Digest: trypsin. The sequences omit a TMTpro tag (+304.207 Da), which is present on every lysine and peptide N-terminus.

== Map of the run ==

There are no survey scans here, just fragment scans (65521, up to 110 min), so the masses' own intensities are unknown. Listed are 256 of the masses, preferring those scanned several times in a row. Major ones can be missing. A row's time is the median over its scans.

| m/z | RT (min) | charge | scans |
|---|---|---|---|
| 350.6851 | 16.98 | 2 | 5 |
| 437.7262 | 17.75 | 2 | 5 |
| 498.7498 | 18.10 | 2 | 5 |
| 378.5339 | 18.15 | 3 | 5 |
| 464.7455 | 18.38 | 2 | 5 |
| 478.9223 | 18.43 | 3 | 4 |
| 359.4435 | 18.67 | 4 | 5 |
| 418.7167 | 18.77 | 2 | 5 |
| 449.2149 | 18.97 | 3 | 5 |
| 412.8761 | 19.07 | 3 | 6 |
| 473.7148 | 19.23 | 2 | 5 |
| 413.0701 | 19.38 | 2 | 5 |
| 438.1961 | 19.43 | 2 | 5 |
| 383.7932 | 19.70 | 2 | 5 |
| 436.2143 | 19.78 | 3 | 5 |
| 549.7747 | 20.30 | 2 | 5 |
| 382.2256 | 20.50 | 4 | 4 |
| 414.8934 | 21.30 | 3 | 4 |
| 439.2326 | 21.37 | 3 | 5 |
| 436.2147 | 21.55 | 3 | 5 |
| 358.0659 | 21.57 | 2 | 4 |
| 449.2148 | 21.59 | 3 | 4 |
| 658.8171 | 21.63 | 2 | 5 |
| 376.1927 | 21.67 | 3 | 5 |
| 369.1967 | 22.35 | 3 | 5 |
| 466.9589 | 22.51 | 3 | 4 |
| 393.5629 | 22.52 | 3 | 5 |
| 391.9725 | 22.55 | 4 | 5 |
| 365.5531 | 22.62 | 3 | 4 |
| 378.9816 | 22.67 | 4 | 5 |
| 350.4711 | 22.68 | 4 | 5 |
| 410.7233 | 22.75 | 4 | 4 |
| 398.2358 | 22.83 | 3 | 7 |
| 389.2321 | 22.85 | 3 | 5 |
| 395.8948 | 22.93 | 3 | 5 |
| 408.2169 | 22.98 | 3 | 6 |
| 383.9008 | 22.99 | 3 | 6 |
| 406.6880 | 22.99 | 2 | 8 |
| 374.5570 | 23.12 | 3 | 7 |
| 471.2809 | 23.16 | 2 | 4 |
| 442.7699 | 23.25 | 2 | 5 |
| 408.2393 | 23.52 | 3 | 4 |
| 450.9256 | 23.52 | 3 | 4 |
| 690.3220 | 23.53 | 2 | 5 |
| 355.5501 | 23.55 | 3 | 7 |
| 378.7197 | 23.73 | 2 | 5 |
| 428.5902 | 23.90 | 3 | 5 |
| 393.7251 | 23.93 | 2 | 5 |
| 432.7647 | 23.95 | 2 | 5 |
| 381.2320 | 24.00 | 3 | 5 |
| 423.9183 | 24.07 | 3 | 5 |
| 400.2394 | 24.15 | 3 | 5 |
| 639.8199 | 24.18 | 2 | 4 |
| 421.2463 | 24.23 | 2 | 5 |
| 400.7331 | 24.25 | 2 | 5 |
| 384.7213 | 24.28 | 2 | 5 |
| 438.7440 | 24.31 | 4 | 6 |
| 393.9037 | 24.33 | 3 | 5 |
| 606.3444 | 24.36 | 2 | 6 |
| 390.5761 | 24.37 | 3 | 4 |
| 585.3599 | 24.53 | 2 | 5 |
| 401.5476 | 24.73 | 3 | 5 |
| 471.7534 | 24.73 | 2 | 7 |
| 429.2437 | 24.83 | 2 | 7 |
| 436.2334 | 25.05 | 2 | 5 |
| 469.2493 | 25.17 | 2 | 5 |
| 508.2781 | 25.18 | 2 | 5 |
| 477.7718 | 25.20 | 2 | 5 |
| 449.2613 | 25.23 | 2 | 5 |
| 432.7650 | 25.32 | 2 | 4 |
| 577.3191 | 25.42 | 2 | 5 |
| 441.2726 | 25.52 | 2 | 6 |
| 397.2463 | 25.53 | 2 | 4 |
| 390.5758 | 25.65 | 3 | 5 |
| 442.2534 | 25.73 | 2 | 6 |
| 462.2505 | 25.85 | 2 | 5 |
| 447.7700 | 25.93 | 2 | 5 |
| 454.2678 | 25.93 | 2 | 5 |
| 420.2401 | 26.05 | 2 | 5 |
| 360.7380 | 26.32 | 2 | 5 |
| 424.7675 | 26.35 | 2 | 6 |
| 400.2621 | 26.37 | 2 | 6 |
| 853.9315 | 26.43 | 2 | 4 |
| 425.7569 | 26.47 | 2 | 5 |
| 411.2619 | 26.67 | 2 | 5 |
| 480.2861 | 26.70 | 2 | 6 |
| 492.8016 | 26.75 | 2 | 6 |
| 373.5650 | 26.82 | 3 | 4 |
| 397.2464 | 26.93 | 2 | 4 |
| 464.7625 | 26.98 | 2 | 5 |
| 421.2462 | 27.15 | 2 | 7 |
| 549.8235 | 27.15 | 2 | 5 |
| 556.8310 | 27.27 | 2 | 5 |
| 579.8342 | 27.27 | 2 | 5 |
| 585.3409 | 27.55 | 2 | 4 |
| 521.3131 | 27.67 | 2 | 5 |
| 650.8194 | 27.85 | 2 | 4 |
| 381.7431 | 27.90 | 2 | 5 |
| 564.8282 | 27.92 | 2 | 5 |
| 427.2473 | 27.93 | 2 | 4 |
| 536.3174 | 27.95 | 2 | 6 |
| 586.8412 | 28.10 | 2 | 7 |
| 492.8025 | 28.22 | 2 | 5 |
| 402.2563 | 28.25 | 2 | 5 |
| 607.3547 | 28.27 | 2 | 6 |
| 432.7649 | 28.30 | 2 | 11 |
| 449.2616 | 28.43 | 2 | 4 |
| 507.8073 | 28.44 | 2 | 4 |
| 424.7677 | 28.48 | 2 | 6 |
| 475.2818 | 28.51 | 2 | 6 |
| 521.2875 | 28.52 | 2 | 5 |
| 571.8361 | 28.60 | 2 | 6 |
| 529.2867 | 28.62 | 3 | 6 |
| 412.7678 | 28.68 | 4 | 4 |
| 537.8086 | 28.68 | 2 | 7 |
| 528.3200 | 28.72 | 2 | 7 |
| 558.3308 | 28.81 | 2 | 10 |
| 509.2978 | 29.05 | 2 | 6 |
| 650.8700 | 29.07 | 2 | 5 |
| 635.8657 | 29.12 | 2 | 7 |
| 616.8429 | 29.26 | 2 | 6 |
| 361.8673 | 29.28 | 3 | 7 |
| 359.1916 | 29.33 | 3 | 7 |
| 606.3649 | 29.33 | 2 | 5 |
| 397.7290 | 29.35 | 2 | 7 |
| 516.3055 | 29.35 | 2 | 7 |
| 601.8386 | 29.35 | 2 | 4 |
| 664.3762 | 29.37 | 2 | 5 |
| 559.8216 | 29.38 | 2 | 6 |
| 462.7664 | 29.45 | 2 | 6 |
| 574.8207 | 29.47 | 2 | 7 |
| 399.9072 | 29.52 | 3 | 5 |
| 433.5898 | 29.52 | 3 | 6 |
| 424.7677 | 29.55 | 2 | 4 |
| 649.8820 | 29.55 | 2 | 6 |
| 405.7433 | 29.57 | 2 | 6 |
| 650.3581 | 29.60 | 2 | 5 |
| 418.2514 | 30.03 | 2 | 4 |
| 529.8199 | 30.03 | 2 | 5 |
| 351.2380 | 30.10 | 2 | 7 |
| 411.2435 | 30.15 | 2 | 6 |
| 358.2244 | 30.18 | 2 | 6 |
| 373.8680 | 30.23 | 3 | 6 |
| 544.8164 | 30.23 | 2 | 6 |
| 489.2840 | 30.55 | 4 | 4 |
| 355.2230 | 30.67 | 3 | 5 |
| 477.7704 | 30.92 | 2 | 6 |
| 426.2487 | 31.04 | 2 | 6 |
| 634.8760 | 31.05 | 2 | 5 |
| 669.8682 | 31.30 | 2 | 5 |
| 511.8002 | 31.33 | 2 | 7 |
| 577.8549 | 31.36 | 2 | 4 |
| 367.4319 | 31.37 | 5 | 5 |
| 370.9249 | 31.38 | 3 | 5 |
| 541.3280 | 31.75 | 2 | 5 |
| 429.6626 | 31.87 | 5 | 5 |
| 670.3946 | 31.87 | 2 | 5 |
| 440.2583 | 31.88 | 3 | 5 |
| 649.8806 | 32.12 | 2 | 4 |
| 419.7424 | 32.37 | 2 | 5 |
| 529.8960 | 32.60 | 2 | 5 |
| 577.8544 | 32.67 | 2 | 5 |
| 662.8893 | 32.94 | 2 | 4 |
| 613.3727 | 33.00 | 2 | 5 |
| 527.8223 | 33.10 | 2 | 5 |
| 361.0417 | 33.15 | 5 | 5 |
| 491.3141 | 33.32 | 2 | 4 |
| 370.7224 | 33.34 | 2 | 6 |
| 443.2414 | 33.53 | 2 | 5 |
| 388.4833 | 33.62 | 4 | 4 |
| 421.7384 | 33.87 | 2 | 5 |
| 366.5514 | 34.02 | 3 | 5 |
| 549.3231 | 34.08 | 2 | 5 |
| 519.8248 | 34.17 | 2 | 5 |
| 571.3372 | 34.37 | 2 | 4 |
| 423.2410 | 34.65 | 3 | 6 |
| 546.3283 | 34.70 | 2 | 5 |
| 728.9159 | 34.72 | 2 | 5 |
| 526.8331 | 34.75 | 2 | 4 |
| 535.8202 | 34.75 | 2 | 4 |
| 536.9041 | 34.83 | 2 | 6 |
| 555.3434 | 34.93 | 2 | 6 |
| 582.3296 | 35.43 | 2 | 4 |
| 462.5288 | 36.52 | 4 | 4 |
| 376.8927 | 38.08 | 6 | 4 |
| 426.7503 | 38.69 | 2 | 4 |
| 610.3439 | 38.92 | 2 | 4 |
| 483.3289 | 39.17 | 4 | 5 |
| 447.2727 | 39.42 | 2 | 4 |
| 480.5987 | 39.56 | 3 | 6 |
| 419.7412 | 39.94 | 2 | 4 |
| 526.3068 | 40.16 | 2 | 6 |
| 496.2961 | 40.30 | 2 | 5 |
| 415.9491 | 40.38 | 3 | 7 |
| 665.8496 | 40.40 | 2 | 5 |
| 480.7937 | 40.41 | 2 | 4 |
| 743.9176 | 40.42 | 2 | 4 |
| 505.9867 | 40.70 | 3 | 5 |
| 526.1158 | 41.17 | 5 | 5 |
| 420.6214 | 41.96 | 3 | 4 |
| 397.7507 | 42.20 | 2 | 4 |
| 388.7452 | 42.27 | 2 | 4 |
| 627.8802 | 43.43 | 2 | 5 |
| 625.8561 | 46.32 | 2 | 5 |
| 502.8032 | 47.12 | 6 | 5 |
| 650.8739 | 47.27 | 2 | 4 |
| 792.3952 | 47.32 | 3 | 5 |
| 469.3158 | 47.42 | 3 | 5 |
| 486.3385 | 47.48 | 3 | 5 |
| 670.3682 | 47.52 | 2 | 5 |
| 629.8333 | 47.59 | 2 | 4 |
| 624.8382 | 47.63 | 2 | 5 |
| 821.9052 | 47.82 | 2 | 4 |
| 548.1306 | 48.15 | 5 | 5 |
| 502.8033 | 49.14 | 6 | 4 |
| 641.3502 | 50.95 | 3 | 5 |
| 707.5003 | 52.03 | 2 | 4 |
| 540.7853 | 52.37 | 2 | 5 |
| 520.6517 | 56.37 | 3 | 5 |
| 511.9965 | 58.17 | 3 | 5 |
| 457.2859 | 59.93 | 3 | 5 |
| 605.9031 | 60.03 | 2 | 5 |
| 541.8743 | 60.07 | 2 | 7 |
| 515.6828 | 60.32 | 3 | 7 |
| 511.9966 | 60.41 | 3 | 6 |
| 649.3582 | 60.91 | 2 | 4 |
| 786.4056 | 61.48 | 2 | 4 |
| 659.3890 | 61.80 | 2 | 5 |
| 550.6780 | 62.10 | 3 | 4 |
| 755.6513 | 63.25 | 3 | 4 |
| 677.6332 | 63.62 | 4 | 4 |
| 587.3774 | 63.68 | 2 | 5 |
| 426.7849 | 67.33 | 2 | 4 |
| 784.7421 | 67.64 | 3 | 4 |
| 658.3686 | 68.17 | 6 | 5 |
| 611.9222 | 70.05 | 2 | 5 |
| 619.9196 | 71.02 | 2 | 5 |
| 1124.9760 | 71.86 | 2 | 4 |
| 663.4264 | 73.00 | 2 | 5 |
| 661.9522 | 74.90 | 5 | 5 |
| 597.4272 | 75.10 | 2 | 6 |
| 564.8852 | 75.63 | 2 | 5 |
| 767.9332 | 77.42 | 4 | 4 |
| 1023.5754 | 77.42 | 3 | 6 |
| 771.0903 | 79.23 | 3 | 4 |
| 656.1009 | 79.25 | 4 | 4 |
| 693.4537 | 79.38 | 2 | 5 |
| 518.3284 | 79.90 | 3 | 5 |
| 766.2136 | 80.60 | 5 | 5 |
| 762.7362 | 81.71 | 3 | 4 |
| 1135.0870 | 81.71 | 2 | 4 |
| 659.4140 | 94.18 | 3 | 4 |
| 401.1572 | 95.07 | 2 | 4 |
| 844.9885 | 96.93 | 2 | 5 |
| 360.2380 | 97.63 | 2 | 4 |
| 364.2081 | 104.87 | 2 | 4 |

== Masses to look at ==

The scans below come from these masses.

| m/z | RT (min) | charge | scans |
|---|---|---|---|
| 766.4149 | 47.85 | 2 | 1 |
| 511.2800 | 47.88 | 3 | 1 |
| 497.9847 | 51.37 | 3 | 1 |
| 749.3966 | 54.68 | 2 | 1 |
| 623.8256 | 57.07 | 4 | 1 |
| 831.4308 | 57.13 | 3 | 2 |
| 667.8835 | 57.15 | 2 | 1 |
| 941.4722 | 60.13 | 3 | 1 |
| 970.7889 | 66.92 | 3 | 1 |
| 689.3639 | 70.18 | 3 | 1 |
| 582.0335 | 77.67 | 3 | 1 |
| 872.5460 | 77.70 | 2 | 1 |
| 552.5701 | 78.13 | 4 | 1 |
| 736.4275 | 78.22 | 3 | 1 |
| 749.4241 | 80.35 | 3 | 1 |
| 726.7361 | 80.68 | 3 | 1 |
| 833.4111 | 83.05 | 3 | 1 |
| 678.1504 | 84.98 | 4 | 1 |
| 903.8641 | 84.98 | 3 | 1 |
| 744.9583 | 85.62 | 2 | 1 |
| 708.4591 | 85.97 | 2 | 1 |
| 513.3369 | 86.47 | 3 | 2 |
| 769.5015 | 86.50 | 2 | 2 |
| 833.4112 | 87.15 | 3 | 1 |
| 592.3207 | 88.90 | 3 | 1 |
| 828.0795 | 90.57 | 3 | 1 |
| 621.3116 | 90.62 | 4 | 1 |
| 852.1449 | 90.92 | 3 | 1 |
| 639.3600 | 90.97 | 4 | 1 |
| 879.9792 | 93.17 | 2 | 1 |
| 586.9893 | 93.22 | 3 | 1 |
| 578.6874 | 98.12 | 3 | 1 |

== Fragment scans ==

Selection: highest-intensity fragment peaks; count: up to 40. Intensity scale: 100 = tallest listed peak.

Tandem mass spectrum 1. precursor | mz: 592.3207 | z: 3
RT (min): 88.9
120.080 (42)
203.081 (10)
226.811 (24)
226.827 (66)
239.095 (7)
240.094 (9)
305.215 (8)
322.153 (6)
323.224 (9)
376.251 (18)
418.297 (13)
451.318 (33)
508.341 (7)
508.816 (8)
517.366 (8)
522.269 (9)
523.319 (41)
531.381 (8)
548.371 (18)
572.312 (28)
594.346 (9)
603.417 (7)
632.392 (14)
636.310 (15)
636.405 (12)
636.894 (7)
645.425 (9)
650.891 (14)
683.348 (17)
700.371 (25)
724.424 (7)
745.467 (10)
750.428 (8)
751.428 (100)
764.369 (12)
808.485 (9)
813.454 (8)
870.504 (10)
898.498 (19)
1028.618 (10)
Proposed sequence: AFIDFLQNTVM(ox)R
Confidence: confident
Lower-ranked matches: -
Annotation:
* 120.080 = imm F
* 305.215 = cleaved tag
* 322.153 = y2
* 376.251 = b1
* 522.269 = y4
* 523.319 = b2
* 572.312 = y5-CH4SO
* 636.310 = y5
* 636.405 = b3
* 700.371 = y6-CH4SO
* 751.428 = b4
* 764.369 = y6
* 813.454 = y7-CH4SO
* 870.504 = a5
* 898.498 = b5

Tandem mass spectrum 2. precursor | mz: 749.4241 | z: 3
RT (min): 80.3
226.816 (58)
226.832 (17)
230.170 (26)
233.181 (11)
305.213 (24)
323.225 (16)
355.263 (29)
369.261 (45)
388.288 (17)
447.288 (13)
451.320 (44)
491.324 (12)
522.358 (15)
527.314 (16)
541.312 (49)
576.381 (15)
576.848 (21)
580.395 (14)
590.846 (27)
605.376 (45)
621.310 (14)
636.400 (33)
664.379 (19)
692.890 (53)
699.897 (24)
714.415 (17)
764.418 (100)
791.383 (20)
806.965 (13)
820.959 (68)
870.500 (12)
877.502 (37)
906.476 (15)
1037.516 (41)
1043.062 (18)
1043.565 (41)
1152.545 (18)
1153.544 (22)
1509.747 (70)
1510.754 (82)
Proposed sequence: KPFIDMSVVNANRF
Confidence: confident
Lower-ranked matches: -
Annotation:
* 305.213 = cleaved tag
* 369.261 = b1²⁺
* 491.324 = b3²⁺
* 605.376 = b5²⁺
* 621.310 = y5
* 714.415 = b7²⁺
* 870.500 = b10²⁺
* 906.476 = y8
* 1037.516 = y9
* 1152.545 = y10
* 1153.544 = y10 isotope
* 1509.747 = y13
* 1510.754 = y13 isotope

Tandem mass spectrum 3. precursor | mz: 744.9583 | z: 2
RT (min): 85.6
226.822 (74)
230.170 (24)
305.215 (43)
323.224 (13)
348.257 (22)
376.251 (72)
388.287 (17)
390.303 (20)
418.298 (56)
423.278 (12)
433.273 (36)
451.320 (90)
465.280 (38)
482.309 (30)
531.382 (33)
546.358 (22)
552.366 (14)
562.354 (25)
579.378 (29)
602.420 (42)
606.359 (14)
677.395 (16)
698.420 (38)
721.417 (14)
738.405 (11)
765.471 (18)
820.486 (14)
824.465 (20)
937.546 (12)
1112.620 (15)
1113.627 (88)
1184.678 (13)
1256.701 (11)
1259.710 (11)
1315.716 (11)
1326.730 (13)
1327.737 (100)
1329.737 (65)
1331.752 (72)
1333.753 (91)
Proposed sequence: GMLAFITK
Confidence: confident
Lower-ranked matches: -
Annotation:
* 305.215 = cleaved tag
* 433.273 = y5-H2O²⁺
* 451.320 = y1
* 465.280 = a2
* 552.366 = y2
* 606.359 = b3
* 677.395 = b4
* 824.465 = b5
* 937.546 = b6

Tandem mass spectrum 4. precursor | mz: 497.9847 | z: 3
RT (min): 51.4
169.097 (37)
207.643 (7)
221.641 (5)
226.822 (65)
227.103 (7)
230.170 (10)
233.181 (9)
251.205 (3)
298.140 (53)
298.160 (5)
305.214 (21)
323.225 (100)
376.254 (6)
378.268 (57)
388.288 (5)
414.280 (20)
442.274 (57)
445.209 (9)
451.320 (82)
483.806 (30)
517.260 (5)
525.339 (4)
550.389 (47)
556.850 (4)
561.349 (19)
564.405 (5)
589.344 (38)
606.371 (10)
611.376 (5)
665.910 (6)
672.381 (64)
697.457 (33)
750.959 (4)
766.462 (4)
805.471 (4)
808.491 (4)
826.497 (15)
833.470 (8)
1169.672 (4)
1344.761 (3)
Proposed sequence: unassigned

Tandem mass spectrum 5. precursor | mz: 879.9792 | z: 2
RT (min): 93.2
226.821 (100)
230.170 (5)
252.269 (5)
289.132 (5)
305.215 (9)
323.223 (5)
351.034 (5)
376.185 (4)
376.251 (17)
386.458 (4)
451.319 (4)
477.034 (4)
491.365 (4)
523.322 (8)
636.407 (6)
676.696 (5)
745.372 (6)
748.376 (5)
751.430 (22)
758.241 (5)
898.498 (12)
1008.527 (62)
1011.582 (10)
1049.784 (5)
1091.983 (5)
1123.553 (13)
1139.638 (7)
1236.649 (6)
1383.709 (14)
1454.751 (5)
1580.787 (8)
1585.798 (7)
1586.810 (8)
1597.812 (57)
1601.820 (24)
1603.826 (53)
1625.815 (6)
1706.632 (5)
Against scan 1, this peptide measures about 16.00 Da lighter. Shared peaks include scan 1's b1, b2, b3, b4 and b5. Moved by the same mass: scan 1's y6 to 748.376.
Proposed sequence: AFIDFLQNTVMR
Confidence: confident
Lower-ranked matches: -
Annotation:
* 289.132 = y2-NH3
* 305.215 = cleaved tag
* 376.185 = FID internal
* 376.251 = b1
* 523.322 = b2
* 636.407 = b3
* 748.376 = y6
* 751.430 = b4
* 898.498 = b5
* 1008.527 = y8
* 1011.582 = b6
* 1123.553 = y9
* 1139.638 = b7
* 1236.649 = y10
* 1383.709 = y11

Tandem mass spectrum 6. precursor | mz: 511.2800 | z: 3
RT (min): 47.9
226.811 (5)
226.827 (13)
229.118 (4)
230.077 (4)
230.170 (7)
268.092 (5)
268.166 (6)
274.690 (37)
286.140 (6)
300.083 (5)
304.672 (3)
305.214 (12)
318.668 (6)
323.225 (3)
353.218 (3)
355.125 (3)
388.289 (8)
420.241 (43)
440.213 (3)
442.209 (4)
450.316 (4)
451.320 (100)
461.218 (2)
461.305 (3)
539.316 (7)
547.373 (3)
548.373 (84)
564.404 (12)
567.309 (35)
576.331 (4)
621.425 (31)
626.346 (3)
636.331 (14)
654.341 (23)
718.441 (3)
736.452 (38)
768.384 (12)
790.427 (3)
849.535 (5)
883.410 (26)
Proposed sequence: DFSNDTPK
Confidence: confident
Lower-ranked matches: -
Annotation:
* 230.077 = ND internal
* 274.690 = y2²⁺
* 305.214 = cleaved tag
* 420.241 = b1
* 451.320 = y1
* 539.316 = a2
* 548.373 = y2
* 567.309 = b2
* 626.346 = a3
* 636.331 = b3-H2O
* 654.341 = b3
* 768.384 = b4
* 883.410 = b5

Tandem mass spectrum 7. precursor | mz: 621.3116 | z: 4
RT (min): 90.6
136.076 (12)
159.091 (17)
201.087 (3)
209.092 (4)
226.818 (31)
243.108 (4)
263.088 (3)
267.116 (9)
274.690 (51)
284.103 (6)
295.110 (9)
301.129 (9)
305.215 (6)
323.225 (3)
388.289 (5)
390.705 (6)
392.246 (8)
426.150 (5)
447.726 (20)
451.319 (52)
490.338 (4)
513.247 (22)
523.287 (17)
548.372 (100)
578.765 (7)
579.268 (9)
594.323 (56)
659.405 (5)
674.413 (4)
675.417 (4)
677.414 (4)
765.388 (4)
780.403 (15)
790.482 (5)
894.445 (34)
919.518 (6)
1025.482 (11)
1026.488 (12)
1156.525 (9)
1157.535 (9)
Proposed sequence: SMAWNMMYMLGGGAEPK
Confidence: confident
Lower-ranked matches: -
Annotation:
* 136.076 = imm Y
* 159.091 = imm W
* 201.087 = AE internal
* 243.108 = GGGA internal
* 263.088 = MM internal
* 267.116 = MY-CO internal
* 274.690 = y2²⁺
* 295.110 = MY internal
* 301.129 = WN internal
* 305.215 = cleaved tag
* 392.246 = b1
* 426.150 = MMY internal
* 451.319 = y1
* 523.287 = b2
* 548.372 = y2
* 594.323 = b3
* 659.405 = y3-H2O
* 677.414 = y3
* 780.403 = b4
* 894.445 = b5
* 919.518 = y7
* 1025.482 = b6
* 1026.488 = b6 isotope
* 1156.525 = b7
* 1157.535 = b7 isotope

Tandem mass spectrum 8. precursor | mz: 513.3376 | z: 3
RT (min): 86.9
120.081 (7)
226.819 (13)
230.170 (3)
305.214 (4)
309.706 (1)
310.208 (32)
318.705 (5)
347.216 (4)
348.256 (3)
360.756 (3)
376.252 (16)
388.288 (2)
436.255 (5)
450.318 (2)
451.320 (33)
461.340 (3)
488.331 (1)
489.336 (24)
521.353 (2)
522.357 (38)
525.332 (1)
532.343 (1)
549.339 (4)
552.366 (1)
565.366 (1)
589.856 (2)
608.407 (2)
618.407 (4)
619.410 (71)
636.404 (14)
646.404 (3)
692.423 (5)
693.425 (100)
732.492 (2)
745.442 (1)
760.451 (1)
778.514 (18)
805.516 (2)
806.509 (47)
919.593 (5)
Proposed sequence: ALFGIIPAK
Confidence: confident
Lower-ranked matches: -
Annotation:
* 120.081 = imm F
* 305.214 = cleaved tag
* 310.208 = y3²⁺
* 348.256 = a1
* 376.252 = b1
* 451.320 = y1
* 461.340 = a2
* 489.336 = b2
* 522.357 = y2
* 525.332 = y7²⁺
* 608.407 = a3
* 619.410 = y3
* 636.404 = b3
* 693.425 = b4
* 732.492 = y4
* 778.514 = a5
* 806.509 = b5
* 919.593 = b6

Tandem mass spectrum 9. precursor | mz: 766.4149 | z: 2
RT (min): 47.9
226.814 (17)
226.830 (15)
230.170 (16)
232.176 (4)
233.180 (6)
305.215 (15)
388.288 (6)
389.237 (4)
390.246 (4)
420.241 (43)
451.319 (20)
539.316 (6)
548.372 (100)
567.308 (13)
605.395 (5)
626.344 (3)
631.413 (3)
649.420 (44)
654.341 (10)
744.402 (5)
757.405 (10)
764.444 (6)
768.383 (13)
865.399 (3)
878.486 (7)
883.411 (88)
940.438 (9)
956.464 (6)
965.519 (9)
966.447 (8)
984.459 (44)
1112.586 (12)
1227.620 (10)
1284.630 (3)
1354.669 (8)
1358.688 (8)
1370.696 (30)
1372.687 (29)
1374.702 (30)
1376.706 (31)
The same neutral mass as scan 6, at another charge and at about the same time. Recurring here: that scan's b1, b2, b3, b4, b5, y1 and y2.
Proposed sequence: DFSNDTPK
Confidence: confident
Lower-ranked matches: -
Annotation:
* 305.215 = cleaved tag
* 420.241 = b1
* 451.319 = y1
* 539.316 = a2
* 548.372 = y2
* 567.308 = b2
* 626.344 = a3
* 631.413 = y3-H2O
* 649.420 = y3
* 654.341 = b3
* 757.405 = parent-H2O²⁺
* 764.444 = y4
* 768.383 = b4
* 865.399 = b5-H2O
* 878.486 = y5
* 883.411 = b5
* 956.464 = a6
* 965.519 = y6
* 966.447 = b6-H2O
* 984.459 = b6
* 1112.586 = y7

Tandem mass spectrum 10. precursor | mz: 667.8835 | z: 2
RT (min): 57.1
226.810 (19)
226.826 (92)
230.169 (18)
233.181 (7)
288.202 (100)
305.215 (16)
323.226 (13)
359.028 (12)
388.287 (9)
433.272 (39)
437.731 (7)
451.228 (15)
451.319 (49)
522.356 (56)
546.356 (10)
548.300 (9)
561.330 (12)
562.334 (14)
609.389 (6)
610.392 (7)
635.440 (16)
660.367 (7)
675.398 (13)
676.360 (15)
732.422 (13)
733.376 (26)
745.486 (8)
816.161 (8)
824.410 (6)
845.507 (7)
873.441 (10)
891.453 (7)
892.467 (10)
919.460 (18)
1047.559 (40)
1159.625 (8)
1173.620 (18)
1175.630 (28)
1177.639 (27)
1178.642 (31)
Proposed sequence: QIEGISDIR
Confidence: confident
Lower-ranked matches: -
Annotation:
* 288.202 = y2
* 305.215 = cleaved tag
* 433.272 = b1
* 546.356 = b2
* 660.367 = y6
* 675.398 = b3
* 732.422 = b4
* 845.507 = b5
* 1047.559 = b7

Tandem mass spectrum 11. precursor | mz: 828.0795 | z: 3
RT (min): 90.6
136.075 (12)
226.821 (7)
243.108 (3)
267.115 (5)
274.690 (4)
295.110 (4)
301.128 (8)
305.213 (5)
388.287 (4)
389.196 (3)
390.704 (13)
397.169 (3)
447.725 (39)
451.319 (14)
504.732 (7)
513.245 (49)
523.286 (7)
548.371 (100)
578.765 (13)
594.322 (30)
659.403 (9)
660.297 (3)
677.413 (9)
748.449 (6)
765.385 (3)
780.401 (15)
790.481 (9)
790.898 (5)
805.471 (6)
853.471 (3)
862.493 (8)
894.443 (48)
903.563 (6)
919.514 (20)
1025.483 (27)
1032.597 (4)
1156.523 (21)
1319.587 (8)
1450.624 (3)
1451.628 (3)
Same neutral mass as scan 7, at another charge and at about the same time. The peaks in common include scan 7's b5, b6, b7, y1, y2, y2²⁺, y3 and y7.
Proposed sequence: SMAWNMMYMLGGGAEPK
Confidence: confident
Lower-ranked matches: -
Annotation:
* 136.075 = imm Y
* 243.108 = GGGA internal
* 267.115 = MY-CO internal
* 274.690 = y2²⁺
* 295.110 = MY internal
* 301.128 = WN internal
* 305.213 = cleaved tag
* 451.319 = y1
* 523.286 = b2
* 548.371 = y2
* 594.322 = b3
* 659.403 = y3-H2O
* 677.413 = y3
* 748.449 = y4
* 780.401 = b4
* 805.471 = y5
* 862.493 = y6
* 894.443 = b5
* 919.514 = y7
* 1025.483 = b6
* 1032.597 = y8
* 1156.523 = b7
* 1319.587 = b8
* 1450.624 = b9
* 1451.628 = b9 isotope

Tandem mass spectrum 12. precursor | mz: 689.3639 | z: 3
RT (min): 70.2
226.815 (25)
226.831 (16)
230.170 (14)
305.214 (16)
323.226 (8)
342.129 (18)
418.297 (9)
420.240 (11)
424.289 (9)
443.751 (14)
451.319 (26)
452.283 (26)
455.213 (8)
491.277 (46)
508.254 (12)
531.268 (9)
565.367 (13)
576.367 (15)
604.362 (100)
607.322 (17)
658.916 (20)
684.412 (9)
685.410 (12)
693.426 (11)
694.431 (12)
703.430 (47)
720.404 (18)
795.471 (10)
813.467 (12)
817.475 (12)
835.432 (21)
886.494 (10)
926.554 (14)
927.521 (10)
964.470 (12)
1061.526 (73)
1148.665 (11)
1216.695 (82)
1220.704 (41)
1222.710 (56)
Proposed sequence: DAIVNSTPEDIVMTTR
Confidence: confident
Lower-ranked matches: -
Annotation:
* 305.214 = cleaved tag
* 342.129 = PED internal
* 420.240 = b1
* 455.213 = PEDI internal
* 491.277 = b2
* 508.254 = y4
* 531.268 = y9²⁺
* 576.367 = a3
* 604.362 = b3
* 607.322 = y5
* 703.430 = b4
* 720.404 = y6
* 817.475 = b5
* 835.432 = y7
* 886.494 = b6-H2O
* 964.470 = y8
* 1061.526 = y9

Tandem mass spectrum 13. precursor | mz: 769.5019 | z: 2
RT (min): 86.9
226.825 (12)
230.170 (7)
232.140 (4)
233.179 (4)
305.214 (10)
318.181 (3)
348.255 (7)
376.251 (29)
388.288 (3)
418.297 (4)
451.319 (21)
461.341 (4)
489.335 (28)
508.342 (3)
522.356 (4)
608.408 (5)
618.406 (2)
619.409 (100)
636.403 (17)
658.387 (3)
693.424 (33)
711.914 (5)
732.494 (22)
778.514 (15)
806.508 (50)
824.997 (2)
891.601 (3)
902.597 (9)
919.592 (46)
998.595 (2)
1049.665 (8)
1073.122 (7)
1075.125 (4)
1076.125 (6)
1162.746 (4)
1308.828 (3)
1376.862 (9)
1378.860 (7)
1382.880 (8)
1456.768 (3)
The same neutral mass as scan 8, at another charge and at about the same time. Shared peaks include that scan's b3, b4, b5, b6, y1, y2, y3 and y4.
Proposed sequence: ALFGIIPAK
Confidence: confident
Lower-ranked matches: -
Annotation:
* 305.214 = cleaved tag
* 318.181 = LFG internal
* 348.255 = a1
* 376.251 = b1
* 451.319 = y1
* 461.341 = a2
* 489.335 = b2
* 522.356 = y2
* 608.408 = a3
* 619.409 = y3
* 636.403 = b3
* 693.424 = b4
* 732.494 = y4
* 778.514 = a5
* 806.508 = b5
* 891.601 = a6
* 902.597 = y6
* 919.592 = b6
* 1049.665 = y7
* 1162.746 = y8

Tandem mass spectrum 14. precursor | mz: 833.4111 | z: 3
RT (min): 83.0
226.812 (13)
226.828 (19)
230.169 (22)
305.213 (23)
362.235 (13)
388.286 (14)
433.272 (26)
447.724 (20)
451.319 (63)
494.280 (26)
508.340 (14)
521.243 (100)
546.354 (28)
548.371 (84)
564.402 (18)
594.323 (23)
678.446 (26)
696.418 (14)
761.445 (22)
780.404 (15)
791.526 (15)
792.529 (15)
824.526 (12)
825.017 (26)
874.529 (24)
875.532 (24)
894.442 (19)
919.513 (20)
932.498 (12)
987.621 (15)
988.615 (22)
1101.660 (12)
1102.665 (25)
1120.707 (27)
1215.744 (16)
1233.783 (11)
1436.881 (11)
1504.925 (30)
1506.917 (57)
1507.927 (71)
Compared with scan 7, this peptide measures about 15.99 Da heavier. Shared peaks include scan 7's b3, b4, b5, y1, y2 and y7.
Proposed sequence: SMAWNM(ox)MYMLGGGAEPK
Confidence: leaning
Lower-ranked matches: -
Annotation:
* 305.213 = cleaved tag
* 451.319 = y1
* 548.371 = y2
* 594.323 = b3
* 780.404 = b4
* 894.442 = b5
* 919.513 = y7

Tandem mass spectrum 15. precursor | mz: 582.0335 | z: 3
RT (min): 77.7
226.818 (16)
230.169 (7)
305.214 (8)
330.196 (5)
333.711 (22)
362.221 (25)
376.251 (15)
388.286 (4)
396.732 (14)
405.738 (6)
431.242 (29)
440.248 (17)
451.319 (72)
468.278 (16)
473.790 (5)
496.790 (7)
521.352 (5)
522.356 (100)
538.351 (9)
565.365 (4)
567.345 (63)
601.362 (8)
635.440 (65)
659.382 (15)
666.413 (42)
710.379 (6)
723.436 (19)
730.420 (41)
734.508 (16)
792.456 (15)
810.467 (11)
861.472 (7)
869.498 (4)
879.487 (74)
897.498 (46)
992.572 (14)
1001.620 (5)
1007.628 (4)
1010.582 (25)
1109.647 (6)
Proposed sequence: YVVGSSLVLAK
Confidence: confident
Lower-ranked matches: -
Annotation:
* 305.214 = cleaved tag
* 451.319 = y1
* 468.278 = b1
* 522.356 = y2
* 567.345 = b2
* 635.440 = y3
* 666.413 = b3
* 723.436 = b4
* 734.508 = y4
* 792.456 = b5-H2O
* 810.467 = b5
* 869.498 = a6
* 879.487 = b6-H2O
* 897.498 = b6
* 992.572 = b7-H2O
* 1010.582 = b7
* 1109.647 = b8

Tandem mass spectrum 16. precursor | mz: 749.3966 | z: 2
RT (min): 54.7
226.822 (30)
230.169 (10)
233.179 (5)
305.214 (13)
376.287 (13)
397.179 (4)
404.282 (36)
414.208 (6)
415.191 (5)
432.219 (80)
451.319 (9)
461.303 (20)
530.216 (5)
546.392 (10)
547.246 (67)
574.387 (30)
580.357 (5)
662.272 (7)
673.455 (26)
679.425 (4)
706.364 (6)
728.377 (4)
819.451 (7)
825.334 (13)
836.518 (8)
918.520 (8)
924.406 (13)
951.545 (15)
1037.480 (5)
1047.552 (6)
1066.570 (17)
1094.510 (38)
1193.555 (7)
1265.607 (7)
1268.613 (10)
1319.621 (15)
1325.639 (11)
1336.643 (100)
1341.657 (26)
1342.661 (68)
Proposed sequence: VGIVYDDQER
Confidence: confident
Lower-ranked matches: -
Annotation:
* 305.214 = cleaved tag
* 376.287 = a1
* 404.282 = b1
* 414.208 = y3-H2O
* 415.191 = y3-NH3
* 432.219 = y3
* 461.303 = b2
* 530.216 = y4-NH3
* 546.392 = a3
* 547.246 = y4
* 574.387 = b3
* 662.272 = y5
* 673.455 = b4
* 825.334 = y6
* 836.518 = b5
* 924.406 = y7
* 951.545 = b6
* 1037.480 = y8
* 1066.570 = b7
* 1094.510 = y9
Probably mixed in: NAESLVEK (2+, m/z 749.44): y1 451.319, y2 580.357, y3 679.425, b4 706.364, b5 819.451, b6 918.520

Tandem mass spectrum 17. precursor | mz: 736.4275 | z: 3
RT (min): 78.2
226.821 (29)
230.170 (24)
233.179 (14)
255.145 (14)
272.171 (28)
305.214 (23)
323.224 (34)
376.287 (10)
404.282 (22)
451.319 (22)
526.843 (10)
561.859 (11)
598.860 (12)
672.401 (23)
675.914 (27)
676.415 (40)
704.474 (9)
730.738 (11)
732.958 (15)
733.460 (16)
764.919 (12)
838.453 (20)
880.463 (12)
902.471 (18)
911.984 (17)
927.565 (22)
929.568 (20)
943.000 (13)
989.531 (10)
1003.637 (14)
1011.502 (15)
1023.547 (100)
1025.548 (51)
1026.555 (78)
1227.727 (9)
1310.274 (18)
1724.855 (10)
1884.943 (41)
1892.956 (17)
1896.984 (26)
Proposed sequence: FSAEQLSHWLKPR
Confidence: fairly confident
Lower-ranked matches: -
Annotation:
* 255.145 = y2-NH3
* 272.171 = y2
* 305.214 = cleaved tag
* 704.474 = y3
* 730.738 = parent-NH3³⁺
* 1003.637 = y5
* 1227.727 = y7

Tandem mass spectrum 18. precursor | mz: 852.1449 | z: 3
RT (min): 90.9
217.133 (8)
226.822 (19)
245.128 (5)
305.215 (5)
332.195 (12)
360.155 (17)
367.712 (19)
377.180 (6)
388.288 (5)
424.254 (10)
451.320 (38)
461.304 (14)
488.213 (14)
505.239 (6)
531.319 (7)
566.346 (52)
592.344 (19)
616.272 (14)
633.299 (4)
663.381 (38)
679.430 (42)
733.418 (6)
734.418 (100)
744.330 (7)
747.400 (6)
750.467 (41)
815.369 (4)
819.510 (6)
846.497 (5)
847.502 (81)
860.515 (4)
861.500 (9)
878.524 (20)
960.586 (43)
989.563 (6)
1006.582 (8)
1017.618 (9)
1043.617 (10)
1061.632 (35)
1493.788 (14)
Proposed sequence: GVMAALLTPFDQQQALDK
Confidence: confident
Lower-ranked matches: -
Annotation:
* 217.133 = PF-CO internal
* 245.128 = PF internal
* 305.215 = cleaved tag
* 360.155 = PFD internal
* 451.320 = y1
* 461.304 = b2
* 488.213 = PFDQ internal
* 566.346 = y2
* 592.344 = b3
* 616.272 = PFDQQ internal
* 663.381 = b4
* 679.430 = y3
* 734.418 = b5
* 744.330 = PFDQQQ internal
* 747.400 = y10²⁺
* 750.467 = y4
* 819.510 = a6
* 847.502 = b6
* 860.515 = y5-H2O
* 861.500 = y5-NH3
* 878.524 = y5
* 960.586 = b7
* 989.563 = y6-NH3
* 1006.582 = y6
* 1043.617 = b8-H2O
* 1061.632 = b8
* 1493.788 = y10

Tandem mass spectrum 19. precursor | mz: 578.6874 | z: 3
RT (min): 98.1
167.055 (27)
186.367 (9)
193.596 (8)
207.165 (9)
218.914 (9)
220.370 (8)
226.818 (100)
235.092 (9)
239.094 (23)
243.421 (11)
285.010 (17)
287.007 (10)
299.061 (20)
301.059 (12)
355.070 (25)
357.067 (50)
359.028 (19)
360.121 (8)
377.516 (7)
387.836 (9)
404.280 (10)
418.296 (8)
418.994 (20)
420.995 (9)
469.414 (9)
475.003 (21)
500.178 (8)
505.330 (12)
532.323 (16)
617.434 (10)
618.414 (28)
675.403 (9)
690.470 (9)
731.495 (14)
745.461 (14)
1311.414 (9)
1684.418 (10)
Proposed sequence: VTILEAASLFLPR
Confidence: fairly confident
Lower-ranked matches: -
Annotation:
* 404.280 = b1
* 505.330 = b2
* 532.323 = y4
* 618.414 = b3
* 731.495 = b4

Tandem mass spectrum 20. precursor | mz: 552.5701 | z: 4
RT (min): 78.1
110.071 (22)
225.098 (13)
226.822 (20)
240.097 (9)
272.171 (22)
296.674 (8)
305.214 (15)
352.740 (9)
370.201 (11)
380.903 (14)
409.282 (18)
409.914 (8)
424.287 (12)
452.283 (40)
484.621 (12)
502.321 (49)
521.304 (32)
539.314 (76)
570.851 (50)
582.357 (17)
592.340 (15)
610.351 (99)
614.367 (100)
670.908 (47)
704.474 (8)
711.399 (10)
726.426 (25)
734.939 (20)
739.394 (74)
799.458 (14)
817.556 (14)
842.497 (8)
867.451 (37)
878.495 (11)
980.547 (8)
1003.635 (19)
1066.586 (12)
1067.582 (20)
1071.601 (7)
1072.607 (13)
Same neutral mass as scan 17, at another charge and at about the same time. Recurring here: scan 17's y2, y3 and y5.
Proposed sequence: FSAEQLSHWLKPR
Confidence: confident
Lower-ranked matches: -
Annotation:
* 110.071 = imm H
* 225.098 = SH internal
* 272.171 = y2
* 305.214 = cleaved tag
* 352.740 = y3²⁺
* 380.903 = y6³⁺
* 409.282 = y4²⁺
* 409.914 = y7³⁺
* 424.287 = a1
* 452.283 = b1
* 502.321 = y5²⁺
* 521.304 = b2-H2O
* 539.314 = b2
* 570.851 = y6²⁺
* 582.357 = a3
* 592.340 = b3-H2O
* 610.351 = b3
* 614.367 = y7²⁺
* 670.908 = y8²⁺
* 704.474 = y3
* 711.399 = a4
* 726.426 = y9-NH3²⁺
* 734.939 = y9²⁺
* 739.394 = b4
* 799.458 = y10²⁺
* 817.556 = y4
* 867.451 = b5
* 878.495 = y12²⁺
* 1003.635 = y5

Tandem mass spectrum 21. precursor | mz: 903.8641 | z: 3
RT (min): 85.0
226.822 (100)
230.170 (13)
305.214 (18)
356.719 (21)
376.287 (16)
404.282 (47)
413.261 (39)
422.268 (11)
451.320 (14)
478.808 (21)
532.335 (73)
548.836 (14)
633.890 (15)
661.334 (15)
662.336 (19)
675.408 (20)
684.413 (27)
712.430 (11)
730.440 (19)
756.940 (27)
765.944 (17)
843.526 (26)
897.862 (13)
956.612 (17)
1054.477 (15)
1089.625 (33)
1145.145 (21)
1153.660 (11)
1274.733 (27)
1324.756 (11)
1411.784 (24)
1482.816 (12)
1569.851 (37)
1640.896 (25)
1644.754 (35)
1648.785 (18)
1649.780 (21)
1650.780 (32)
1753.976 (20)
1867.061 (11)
Proposed sequence: VQPTIILASASSTGKDLFPR
Confidence: confident
Lower-ranked matches: -
Annotation:
* 305.214 = cleaved tag
* 376.287 = a1
* 404.282 = b1
* 532.335 = b2
* 712.430 = b4-H2O
* 730.440 = b4
* 843.526 = b5
* 897.862 = parent-H2O³⁺
* 956.612 = b6
* 1089.625 = b16²⁺
* 1145.145 = y19-NH3²⁺
* 1153.660 = y19²⁺
* 1324.756 = y9
* 1411.784 = y10
* 1482.816 = y11
* 1569.851 = y12
* 1640.896 = y13
* 1753.976 = y14
* 1867.061 = y15

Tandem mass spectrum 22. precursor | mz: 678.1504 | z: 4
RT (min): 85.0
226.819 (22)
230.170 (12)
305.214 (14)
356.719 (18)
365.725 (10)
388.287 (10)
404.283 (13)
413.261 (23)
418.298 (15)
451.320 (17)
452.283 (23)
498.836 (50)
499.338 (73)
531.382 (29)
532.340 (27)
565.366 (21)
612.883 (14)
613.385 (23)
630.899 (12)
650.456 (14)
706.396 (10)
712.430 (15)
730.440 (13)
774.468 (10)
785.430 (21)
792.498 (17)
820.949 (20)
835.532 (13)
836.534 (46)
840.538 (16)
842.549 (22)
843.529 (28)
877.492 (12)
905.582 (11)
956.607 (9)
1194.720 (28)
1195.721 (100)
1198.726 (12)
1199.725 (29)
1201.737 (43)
The same neutral mass as scan 21, at another charge and at about the same time. The peaks in common include that scan's b1, b2, b4, b5 and b6.
Proposed sequence: VQPTIILASASSTGKDLFPR
Confidence: fairly confident
Lower-ranked matches: -
Annotation:
* 305.214 = cleaved tag
* 404.283 = b1
* 532.340 = b2
* 706.396 = y10²⁺
* 712.430 = b4-H2O
* 730.440 = b4
* 785.430 = y12²⁺
* 820.949 = y13²⁺
* 843.529 = b5
* 877.492 = y14²⁺
* 956.607 = b6

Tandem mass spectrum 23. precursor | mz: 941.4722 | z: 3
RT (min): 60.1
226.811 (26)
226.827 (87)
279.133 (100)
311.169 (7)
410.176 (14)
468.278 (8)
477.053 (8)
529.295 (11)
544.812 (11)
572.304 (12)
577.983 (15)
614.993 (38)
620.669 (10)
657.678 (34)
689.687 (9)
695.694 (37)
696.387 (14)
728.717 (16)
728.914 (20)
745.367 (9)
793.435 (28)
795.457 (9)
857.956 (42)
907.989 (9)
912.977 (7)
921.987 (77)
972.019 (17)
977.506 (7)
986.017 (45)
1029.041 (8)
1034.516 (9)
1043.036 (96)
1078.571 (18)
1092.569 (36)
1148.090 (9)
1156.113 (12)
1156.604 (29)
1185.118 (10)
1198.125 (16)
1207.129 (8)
Proposed sequence: YVEVHRPLSAEEQQNVQTMPY
Confidence: confident
Lower-ranked matches: -
Annotation:
* 279.133 = y2
* 410.176 = y3
* 468.278 = b1
* 544.812 = b6²⁺
* 696.387 = b3
* 728.914 = b10²⁺
* 793.435 = b11²⁺
* 795.457 = b4
* 857.956 = b12²⁺
* 912.977 = b13-H2O²⁺
* 921.987 = b13²⁺
* 977.506 = b14-NH3²⁺
* 986.017 = b14²⁺
* 1034.516 = b15-NH3²⁺
* 1043.036 = b15²⁺
* 1092.569 = b16²⁺
* 1148.090 = b17-NH3²⁺
* 1156.604 = b17²⁺
* 1198.125 = b18-H2O²⁺
* 1207.129 = b18²⁺

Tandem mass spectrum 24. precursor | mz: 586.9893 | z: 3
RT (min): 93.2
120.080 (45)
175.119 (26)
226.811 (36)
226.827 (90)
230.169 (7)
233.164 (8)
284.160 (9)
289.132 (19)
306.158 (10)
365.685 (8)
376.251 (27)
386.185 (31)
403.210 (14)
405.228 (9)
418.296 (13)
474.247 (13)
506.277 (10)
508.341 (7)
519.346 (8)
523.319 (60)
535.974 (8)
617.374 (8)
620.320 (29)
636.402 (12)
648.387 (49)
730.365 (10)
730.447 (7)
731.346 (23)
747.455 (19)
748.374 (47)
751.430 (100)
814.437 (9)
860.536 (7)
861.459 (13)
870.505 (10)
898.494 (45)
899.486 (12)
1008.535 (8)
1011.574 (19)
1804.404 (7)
Same neutral mass as scan 5, in a different charge state and at about the same time. Recurring here: scan 5's b1, b2, b3, b4, b5, b6, y6 and y8.
Proposed sequence: AFIDFLQNTVMR
Confidence: confident
Lower-ranked matches: -
Annotation:
* 120.080 = imm F
* 175.119 = y1
* 289.132 = y2-NH3
* 306.158 = y2
* 365.685 = y6-H2O²⁺
* 376.251 = b1
* 405.228 = y3
* 506.277 = y4
* 523.319 = b2
* 620.320 = y5
* 636.402 = b3
* 730.365 = y6-H2O
* 731.346 = y6-NH3
* 748.374 = y6
* 751.430 = b4
* 861.459 = y7
* 870.505 = a5
* 898.494 = b5
* 1008.535 = y8
* 1011.574 = b6

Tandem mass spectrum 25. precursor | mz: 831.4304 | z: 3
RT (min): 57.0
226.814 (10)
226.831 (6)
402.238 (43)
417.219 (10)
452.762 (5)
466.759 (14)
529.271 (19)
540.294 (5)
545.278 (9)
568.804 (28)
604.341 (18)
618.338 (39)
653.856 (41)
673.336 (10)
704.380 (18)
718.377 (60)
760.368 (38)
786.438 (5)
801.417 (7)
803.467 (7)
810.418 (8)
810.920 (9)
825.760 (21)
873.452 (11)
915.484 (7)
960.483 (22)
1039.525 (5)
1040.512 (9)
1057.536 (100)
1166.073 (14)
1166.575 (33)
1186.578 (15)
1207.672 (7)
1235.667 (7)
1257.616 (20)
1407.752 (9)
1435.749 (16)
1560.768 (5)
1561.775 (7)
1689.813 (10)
Proposed sequence: NRIDEFGVAEPSISQQGANR
Confidence: confident
Lower-ranked matches: -
Annotation:
* 402.238 = b4²⁺
* 417.219 = y4
* 466.759 = b5²⁺
* 529.271 = y10²⁺
* 540.294 = b6²⁺
* 545.278 = y5
* 568.804 = b7²⁺
* 618.338 = b8²⁺
* 653.856 = b9²⁺
* 673.336 = y6
* 718.377 = b10²⁺
* 760.368 = y7
* 786.438 = b4-NH3
* 801.417 = b12-H2O²⁺
* 803.467 = b4
* 810.418 = b12²⁺
* 810.920 = b12²⁺ isotope
* 825.760 = parent-NH3³⁺
* 873.452 = y8
* 915.484 = b5-NH3
* 960.483 = y9
* 1039.525 = y10-H2O
* 1040.512 = y10-NH3
* 1057.536 = y10
* 1186.578 = y11
* 1207.672 = a8
* 1235.667 = b8
* 1257.616 = y12
* 1407.752 = a10
* 1435.749 = b10
* 1560.768 = y15
* 1561.775 = y15 isotope
* 1689.813 = y16

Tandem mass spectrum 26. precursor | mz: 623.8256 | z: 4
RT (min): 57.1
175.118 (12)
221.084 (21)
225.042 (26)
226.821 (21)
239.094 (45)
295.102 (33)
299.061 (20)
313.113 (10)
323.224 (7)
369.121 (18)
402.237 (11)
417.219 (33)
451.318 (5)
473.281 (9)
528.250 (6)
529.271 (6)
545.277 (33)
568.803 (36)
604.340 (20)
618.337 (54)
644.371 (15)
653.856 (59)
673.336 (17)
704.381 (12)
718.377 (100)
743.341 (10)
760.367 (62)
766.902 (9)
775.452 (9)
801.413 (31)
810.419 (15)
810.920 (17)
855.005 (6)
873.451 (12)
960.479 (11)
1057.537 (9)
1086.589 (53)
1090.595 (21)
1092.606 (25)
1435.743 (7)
The same neutral mass as scan 25, at another charge and at about the same time. The peaks in common include that scan's y4, y5, y6, y7, y8, y9, y10 and y10²⁺.
Proposed sequence: NRIDEFGVAEPSISQQGANR
Confidence: confident
Lower-ranked matches: -
Annotation:
* 175.118 = y1
* 402.237 = b4²⁺
* 417.219 = y4
* 528.250 = y5-NH3
* 529.271 = y10²⁺
* 545.277 = y5
* 568.803 = b7²⁺
* 618.337 = b8²⁺
* 653.856 = b9²⁺
* 673.336 = y6
* 718.377 = b10²⁺
* 743.341 = y7-NH3
* 760.367 = y7
* 766.902 = b11²⁺
* 801.413 = b12-H2O²⁺
* 810.419 = b12²⁺
* 810.920 = b12²⁺ isotope
* 873.451 = y8
* 960.479 = y9
* 1057.537 = y10
* 1435.743 = b10

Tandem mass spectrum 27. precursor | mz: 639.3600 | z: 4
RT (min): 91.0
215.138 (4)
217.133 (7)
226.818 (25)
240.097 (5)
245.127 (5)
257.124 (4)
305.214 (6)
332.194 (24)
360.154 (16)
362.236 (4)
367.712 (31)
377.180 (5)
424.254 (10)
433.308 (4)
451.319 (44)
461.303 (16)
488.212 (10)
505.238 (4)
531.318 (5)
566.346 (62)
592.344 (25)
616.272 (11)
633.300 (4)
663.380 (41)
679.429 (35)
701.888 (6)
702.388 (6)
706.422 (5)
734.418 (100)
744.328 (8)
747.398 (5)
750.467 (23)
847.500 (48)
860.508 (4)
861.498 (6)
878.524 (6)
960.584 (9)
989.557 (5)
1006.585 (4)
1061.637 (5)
The same neutral mass as scan 18, in a different charge state and at about the same time. Shared peaks include that scan's b8, y1, y2, y3, y4, y5, y6 and y10²⁺.
Proposed sequence: GVMAALLTPFDQQQALDK
Confidence: confident
Lower-ranked matches: -
Annotation:
* 215.138 = LT internal
* 217.133 = PF-CO internal
* 245.127 = PF internal
* 257.124 = QQ internal
* 305.214 = cleaved tag
* 360.154 = PFD internal
* 362.236 = b1
* 433.308 = a2
* 451.319 = y1
* 461.303 = b2
* 488.212 = PFDQ internal
* 566.346 = y2
* 592.344 = b3
* 616.272 = PFDQQ internal
* 663.380 = b4
* 679.429 = y3
* 706.422 = a5
* 734.418 = b5
* 744.328 = PFDQQQ internal
* 747.398 = y10²⁺
* 750.467 = y4
* 847.500 = b6
* 860.508 = y5-H2O
* 861.498 = y5-NH3
* 878.524 = y5
* 960.584 = b7
* 989.557 = y6-NH3
* 1006.585 = y6
* 1061.637 = b8

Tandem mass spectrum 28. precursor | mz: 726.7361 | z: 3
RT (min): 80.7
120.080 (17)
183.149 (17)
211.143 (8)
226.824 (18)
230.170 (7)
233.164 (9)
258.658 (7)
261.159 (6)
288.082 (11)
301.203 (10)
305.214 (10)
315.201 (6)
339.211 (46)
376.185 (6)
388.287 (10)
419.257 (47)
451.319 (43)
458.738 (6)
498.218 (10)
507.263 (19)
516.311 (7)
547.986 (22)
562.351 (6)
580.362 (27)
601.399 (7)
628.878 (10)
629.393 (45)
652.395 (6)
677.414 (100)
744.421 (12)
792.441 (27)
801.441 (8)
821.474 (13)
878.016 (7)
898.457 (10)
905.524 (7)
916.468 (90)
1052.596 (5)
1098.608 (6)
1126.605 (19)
Proposed sequence: NPIN(deam)GDPIFLDPEK
Confidence: confident
Lower-ranked matches: -
Annotation:
* 120.080 = imm F
* 183.149 = PI-CO internal
* 211.143 = PI internal
* 233.164 = IF-CO internal
* 261.159 = IF internal
* 288.082 = N(deam)GD internal
* 305.214 = cleaved tag
* 339.211 = y3²⁺
* 376.185 = FLD internal
* 419.257 = b1
* 451.319 = y1
* 498.218 = PIN(deam)GD internal
* 516.311 = b2
* 562.351 = y2-H2O
* 580.362 = y2
* 601.399 = a3
* 629.393 = b3
* 677.414 = y3
* 744.421 = b4
* 792.441 = y4
* 801.441 = b5
* 898.457 = b6-H2O
* 905.524 = y5
* 916.468 = b6
* 1052.596 = y6
* 1098.608 = a8
* 1126.605 = b8

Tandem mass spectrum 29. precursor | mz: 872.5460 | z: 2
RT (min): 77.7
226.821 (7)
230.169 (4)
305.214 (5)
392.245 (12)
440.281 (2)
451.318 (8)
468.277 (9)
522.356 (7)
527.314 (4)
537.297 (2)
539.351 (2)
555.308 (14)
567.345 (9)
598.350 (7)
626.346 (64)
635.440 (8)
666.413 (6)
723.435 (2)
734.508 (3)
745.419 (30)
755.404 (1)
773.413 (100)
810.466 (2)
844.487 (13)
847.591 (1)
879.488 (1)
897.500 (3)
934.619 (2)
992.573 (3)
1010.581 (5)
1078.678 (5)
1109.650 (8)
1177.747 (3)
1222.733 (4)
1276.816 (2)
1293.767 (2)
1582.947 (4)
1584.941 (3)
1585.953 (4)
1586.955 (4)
Same neutral mass as scan 15, at another charge and at about the same time. The peaks in common include that scan's b5, b6, b7, b8, y1, y2, y3 and y4.
Proposed sequence: YVVGSSLVLAK
Confidence: confident
Lower-ranked matches: -
Annotation:
* 305.214 = cleaved tag
* 440.281 = a1
* 451.318 = y1
* 468.277 = b1
* 522.356 = y2
* 539.351 = a2
* 567.345 = b2
* 635.440 = y3
* 666.413 = b3
* 723.435 = b4
* 734.508 = y4
* 810.466 = b5
* 847.591 = y5
* 879.488 = b6-H2O
* 897.500 = b6
* 934.619 = y6
* 992.573 = b7-H2O
* 1010.581 = b7
* 1078.678 = y8
* 1109.650 = b8
* 1177.747 = y9
* 1222.733 = b9
* 1276.816 = y10
* 1293.767 = b10

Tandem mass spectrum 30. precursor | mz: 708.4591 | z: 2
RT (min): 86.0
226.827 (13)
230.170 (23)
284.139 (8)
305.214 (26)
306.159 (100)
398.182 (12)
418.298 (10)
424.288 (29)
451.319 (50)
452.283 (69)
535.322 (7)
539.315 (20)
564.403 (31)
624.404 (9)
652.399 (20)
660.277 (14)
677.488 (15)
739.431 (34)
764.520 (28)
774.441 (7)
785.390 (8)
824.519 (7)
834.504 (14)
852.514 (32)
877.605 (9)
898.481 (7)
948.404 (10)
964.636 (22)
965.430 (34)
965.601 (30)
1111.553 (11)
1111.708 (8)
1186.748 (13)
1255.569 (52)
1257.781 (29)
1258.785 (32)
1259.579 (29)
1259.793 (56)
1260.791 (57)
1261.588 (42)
Proposed sequence: FSLSLLK
Confidence: confident
Lower-ranked matches: -
Annotation:
* 305.214 = cleaved tag
* 424.288 = a1
* 451.319 = y1
* 452.283 = b1
* 539.315 = b2
* 564.403 = y2
* 624.404 = a3
* 652.399 = b3
* 677.488 = y3
* 739.431 = b4
* 764.520 = y4
* 824.519 = a5
* 834.504 = b5-H2O
* 852.514 = b5
* 877.605 = y5
* 964.636 = y6
* 965.601 = b6

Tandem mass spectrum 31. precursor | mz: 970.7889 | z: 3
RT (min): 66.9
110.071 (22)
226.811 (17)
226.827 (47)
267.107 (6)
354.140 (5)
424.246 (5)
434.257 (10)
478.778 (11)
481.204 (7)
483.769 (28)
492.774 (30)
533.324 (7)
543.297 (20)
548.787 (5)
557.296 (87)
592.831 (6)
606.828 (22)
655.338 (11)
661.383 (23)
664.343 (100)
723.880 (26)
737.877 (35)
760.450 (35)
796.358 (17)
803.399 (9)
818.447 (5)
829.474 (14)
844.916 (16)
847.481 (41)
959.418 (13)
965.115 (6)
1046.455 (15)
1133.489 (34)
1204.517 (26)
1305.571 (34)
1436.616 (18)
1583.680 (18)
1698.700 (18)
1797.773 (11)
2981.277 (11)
Proposed sequence: EVQVSHEVDFMTASSYGSGMSTTR
Confidence: confident
Lower-ranked matches: -
Annotation:
* 110.071 = imm H
* 267.107 = HE internal
* 354.140 = SHE internal
* 434.257 = b1
* 481.204 = HEVD internal
* 483.769 = b6-H2O²⁺
* 492.774 = b6²⁺
* 533.324 = b2
* 548.787 = b7-NH3²⁺
* 557.296 = b7²⁺
* 606.828 = b8²⁺
* 655.338 = b9-H2O²⁺
* 661.383 = b3
* 664.343 = b9²⁺
* 737.877 = b10²⁺
* 760.450 = b4
* 796.358 = y8
* 803.399 = b11²⁺
* 829.474 = b5-H2O
* 844.916 = b12-H2O²⁺
* 847.481 = b5
* 959.418 = y9
* 965.115 = parent-NH3³⁺
* 1046.455 = y10
* 1133.489 = y11
* 1204.517 = y12
* 1305.571 = y13
* 1436.616 = y14
* 1583.680 = y15
* 1698.700 = y16
* 1797.773 = y17

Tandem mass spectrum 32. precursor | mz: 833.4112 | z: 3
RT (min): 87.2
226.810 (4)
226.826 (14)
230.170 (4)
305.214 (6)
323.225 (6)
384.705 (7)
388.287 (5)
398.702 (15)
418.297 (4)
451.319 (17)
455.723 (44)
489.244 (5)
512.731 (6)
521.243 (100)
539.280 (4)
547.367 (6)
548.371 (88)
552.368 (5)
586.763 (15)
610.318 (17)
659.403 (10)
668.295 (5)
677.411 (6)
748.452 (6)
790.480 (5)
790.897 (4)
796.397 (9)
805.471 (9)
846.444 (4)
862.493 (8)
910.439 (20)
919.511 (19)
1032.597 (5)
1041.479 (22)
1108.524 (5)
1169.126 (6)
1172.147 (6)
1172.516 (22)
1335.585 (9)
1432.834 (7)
Compared with scan 7, the neutral mass is about 15.99 Da heavier. Shared peaks include scan 7's y1, y2, y3 and y7. Shifted by that mass: scan 7's b2 to 539.280, b3 to 610.318, b4 to 796.397, b5 to 910.439, b6 to 1041.479.
Proposed sequence: SM(ox)AWNMMYMLGGGAEPK
Confidence: confident
Lower-ranked matches: -
Annotation:
* 305.214 = cleaved tag
* 451.319 = y1
* 539.280 = b2
* 548.371 = y2
* 610.318 = b3
* 659.403 = y3-H2O
* 677.411 = y3
* 748.452 = y4
* 796.397 = b4
* 805.471 = y5
* 846.444 = b5-CH4SO
* 862.493 = y6
* 910.439 = b5
* 919.511 = y7
* 1032.597 = y8
* 1041.479 = b6
* 1108.524 = b7-CH4SO
* 1172.516 = b7
* 1335.585 = b8

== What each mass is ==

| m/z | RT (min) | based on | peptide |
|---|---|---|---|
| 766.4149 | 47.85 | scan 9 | DFSNDTPK |
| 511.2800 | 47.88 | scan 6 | DFSNDTPK |
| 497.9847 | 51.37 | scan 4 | unlabelled |
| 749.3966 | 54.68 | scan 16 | VGIVYDDQER |
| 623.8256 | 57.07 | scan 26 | NRIDEFGVAEPSISQQGANR |
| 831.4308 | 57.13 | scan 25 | NRIDEFGVAEPSISQQGANR |
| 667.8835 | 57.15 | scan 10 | QIEGISDIR |
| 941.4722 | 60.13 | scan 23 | YVEVHRPLSAEEQQNVQTMPY |
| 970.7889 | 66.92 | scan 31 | EVQVSHEVDFMTASSYGSGMSTTR |
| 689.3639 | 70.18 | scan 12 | DAIVNSTPEDIVMTTR |
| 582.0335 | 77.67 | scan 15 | YVVGSSLVLAK |
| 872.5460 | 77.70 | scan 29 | YVVGSSLVLAK |
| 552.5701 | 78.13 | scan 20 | FSAEQLSHWLKPR |
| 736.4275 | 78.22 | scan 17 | FSAEQLSHWLKPR |
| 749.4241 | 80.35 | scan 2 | KPFIDMSVVNANRF |
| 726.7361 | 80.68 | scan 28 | NPIN(deam)GDPIFLDPEK |
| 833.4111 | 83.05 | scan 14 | SMAWNM(ox)MYMLGGGAEPK (uncertain) |
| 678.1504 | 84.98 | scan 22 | VQPTIILASASSTGKDLFPR |
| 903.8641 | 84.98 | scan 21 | VQPTIILASASSTGKDLFPR |
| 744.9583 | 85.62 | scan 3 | GMLAFITK |
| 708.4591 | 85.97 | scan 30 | FSLSLLK |
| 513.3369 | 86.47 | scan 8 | ALFGIIPAK |
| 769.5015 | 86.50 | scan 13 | ALFGIIPAK |
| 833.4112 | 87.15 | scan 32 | SM(ox)AWNMMYMLGGGAEPK |
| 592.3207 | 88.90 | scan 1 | AFIDFLQNTVM(ox)R |
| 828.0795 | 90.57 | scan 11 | SMAWNMMYMLGGGAEPK |
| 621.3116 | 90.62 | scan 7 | SMAWNMMYMLGGGAEPK |
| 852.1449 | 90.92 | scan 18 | GVMAALLTPFDQQQALDK |
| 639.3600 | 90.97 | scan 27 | GVMAALLTPFDQQQALDK |
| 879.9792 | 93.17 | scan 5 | AFIDFLQNTVMR |
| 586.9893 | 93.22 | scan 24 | AFIDFLQNTVMR |
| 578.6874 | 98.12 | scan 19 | VTILEAASLFLPR |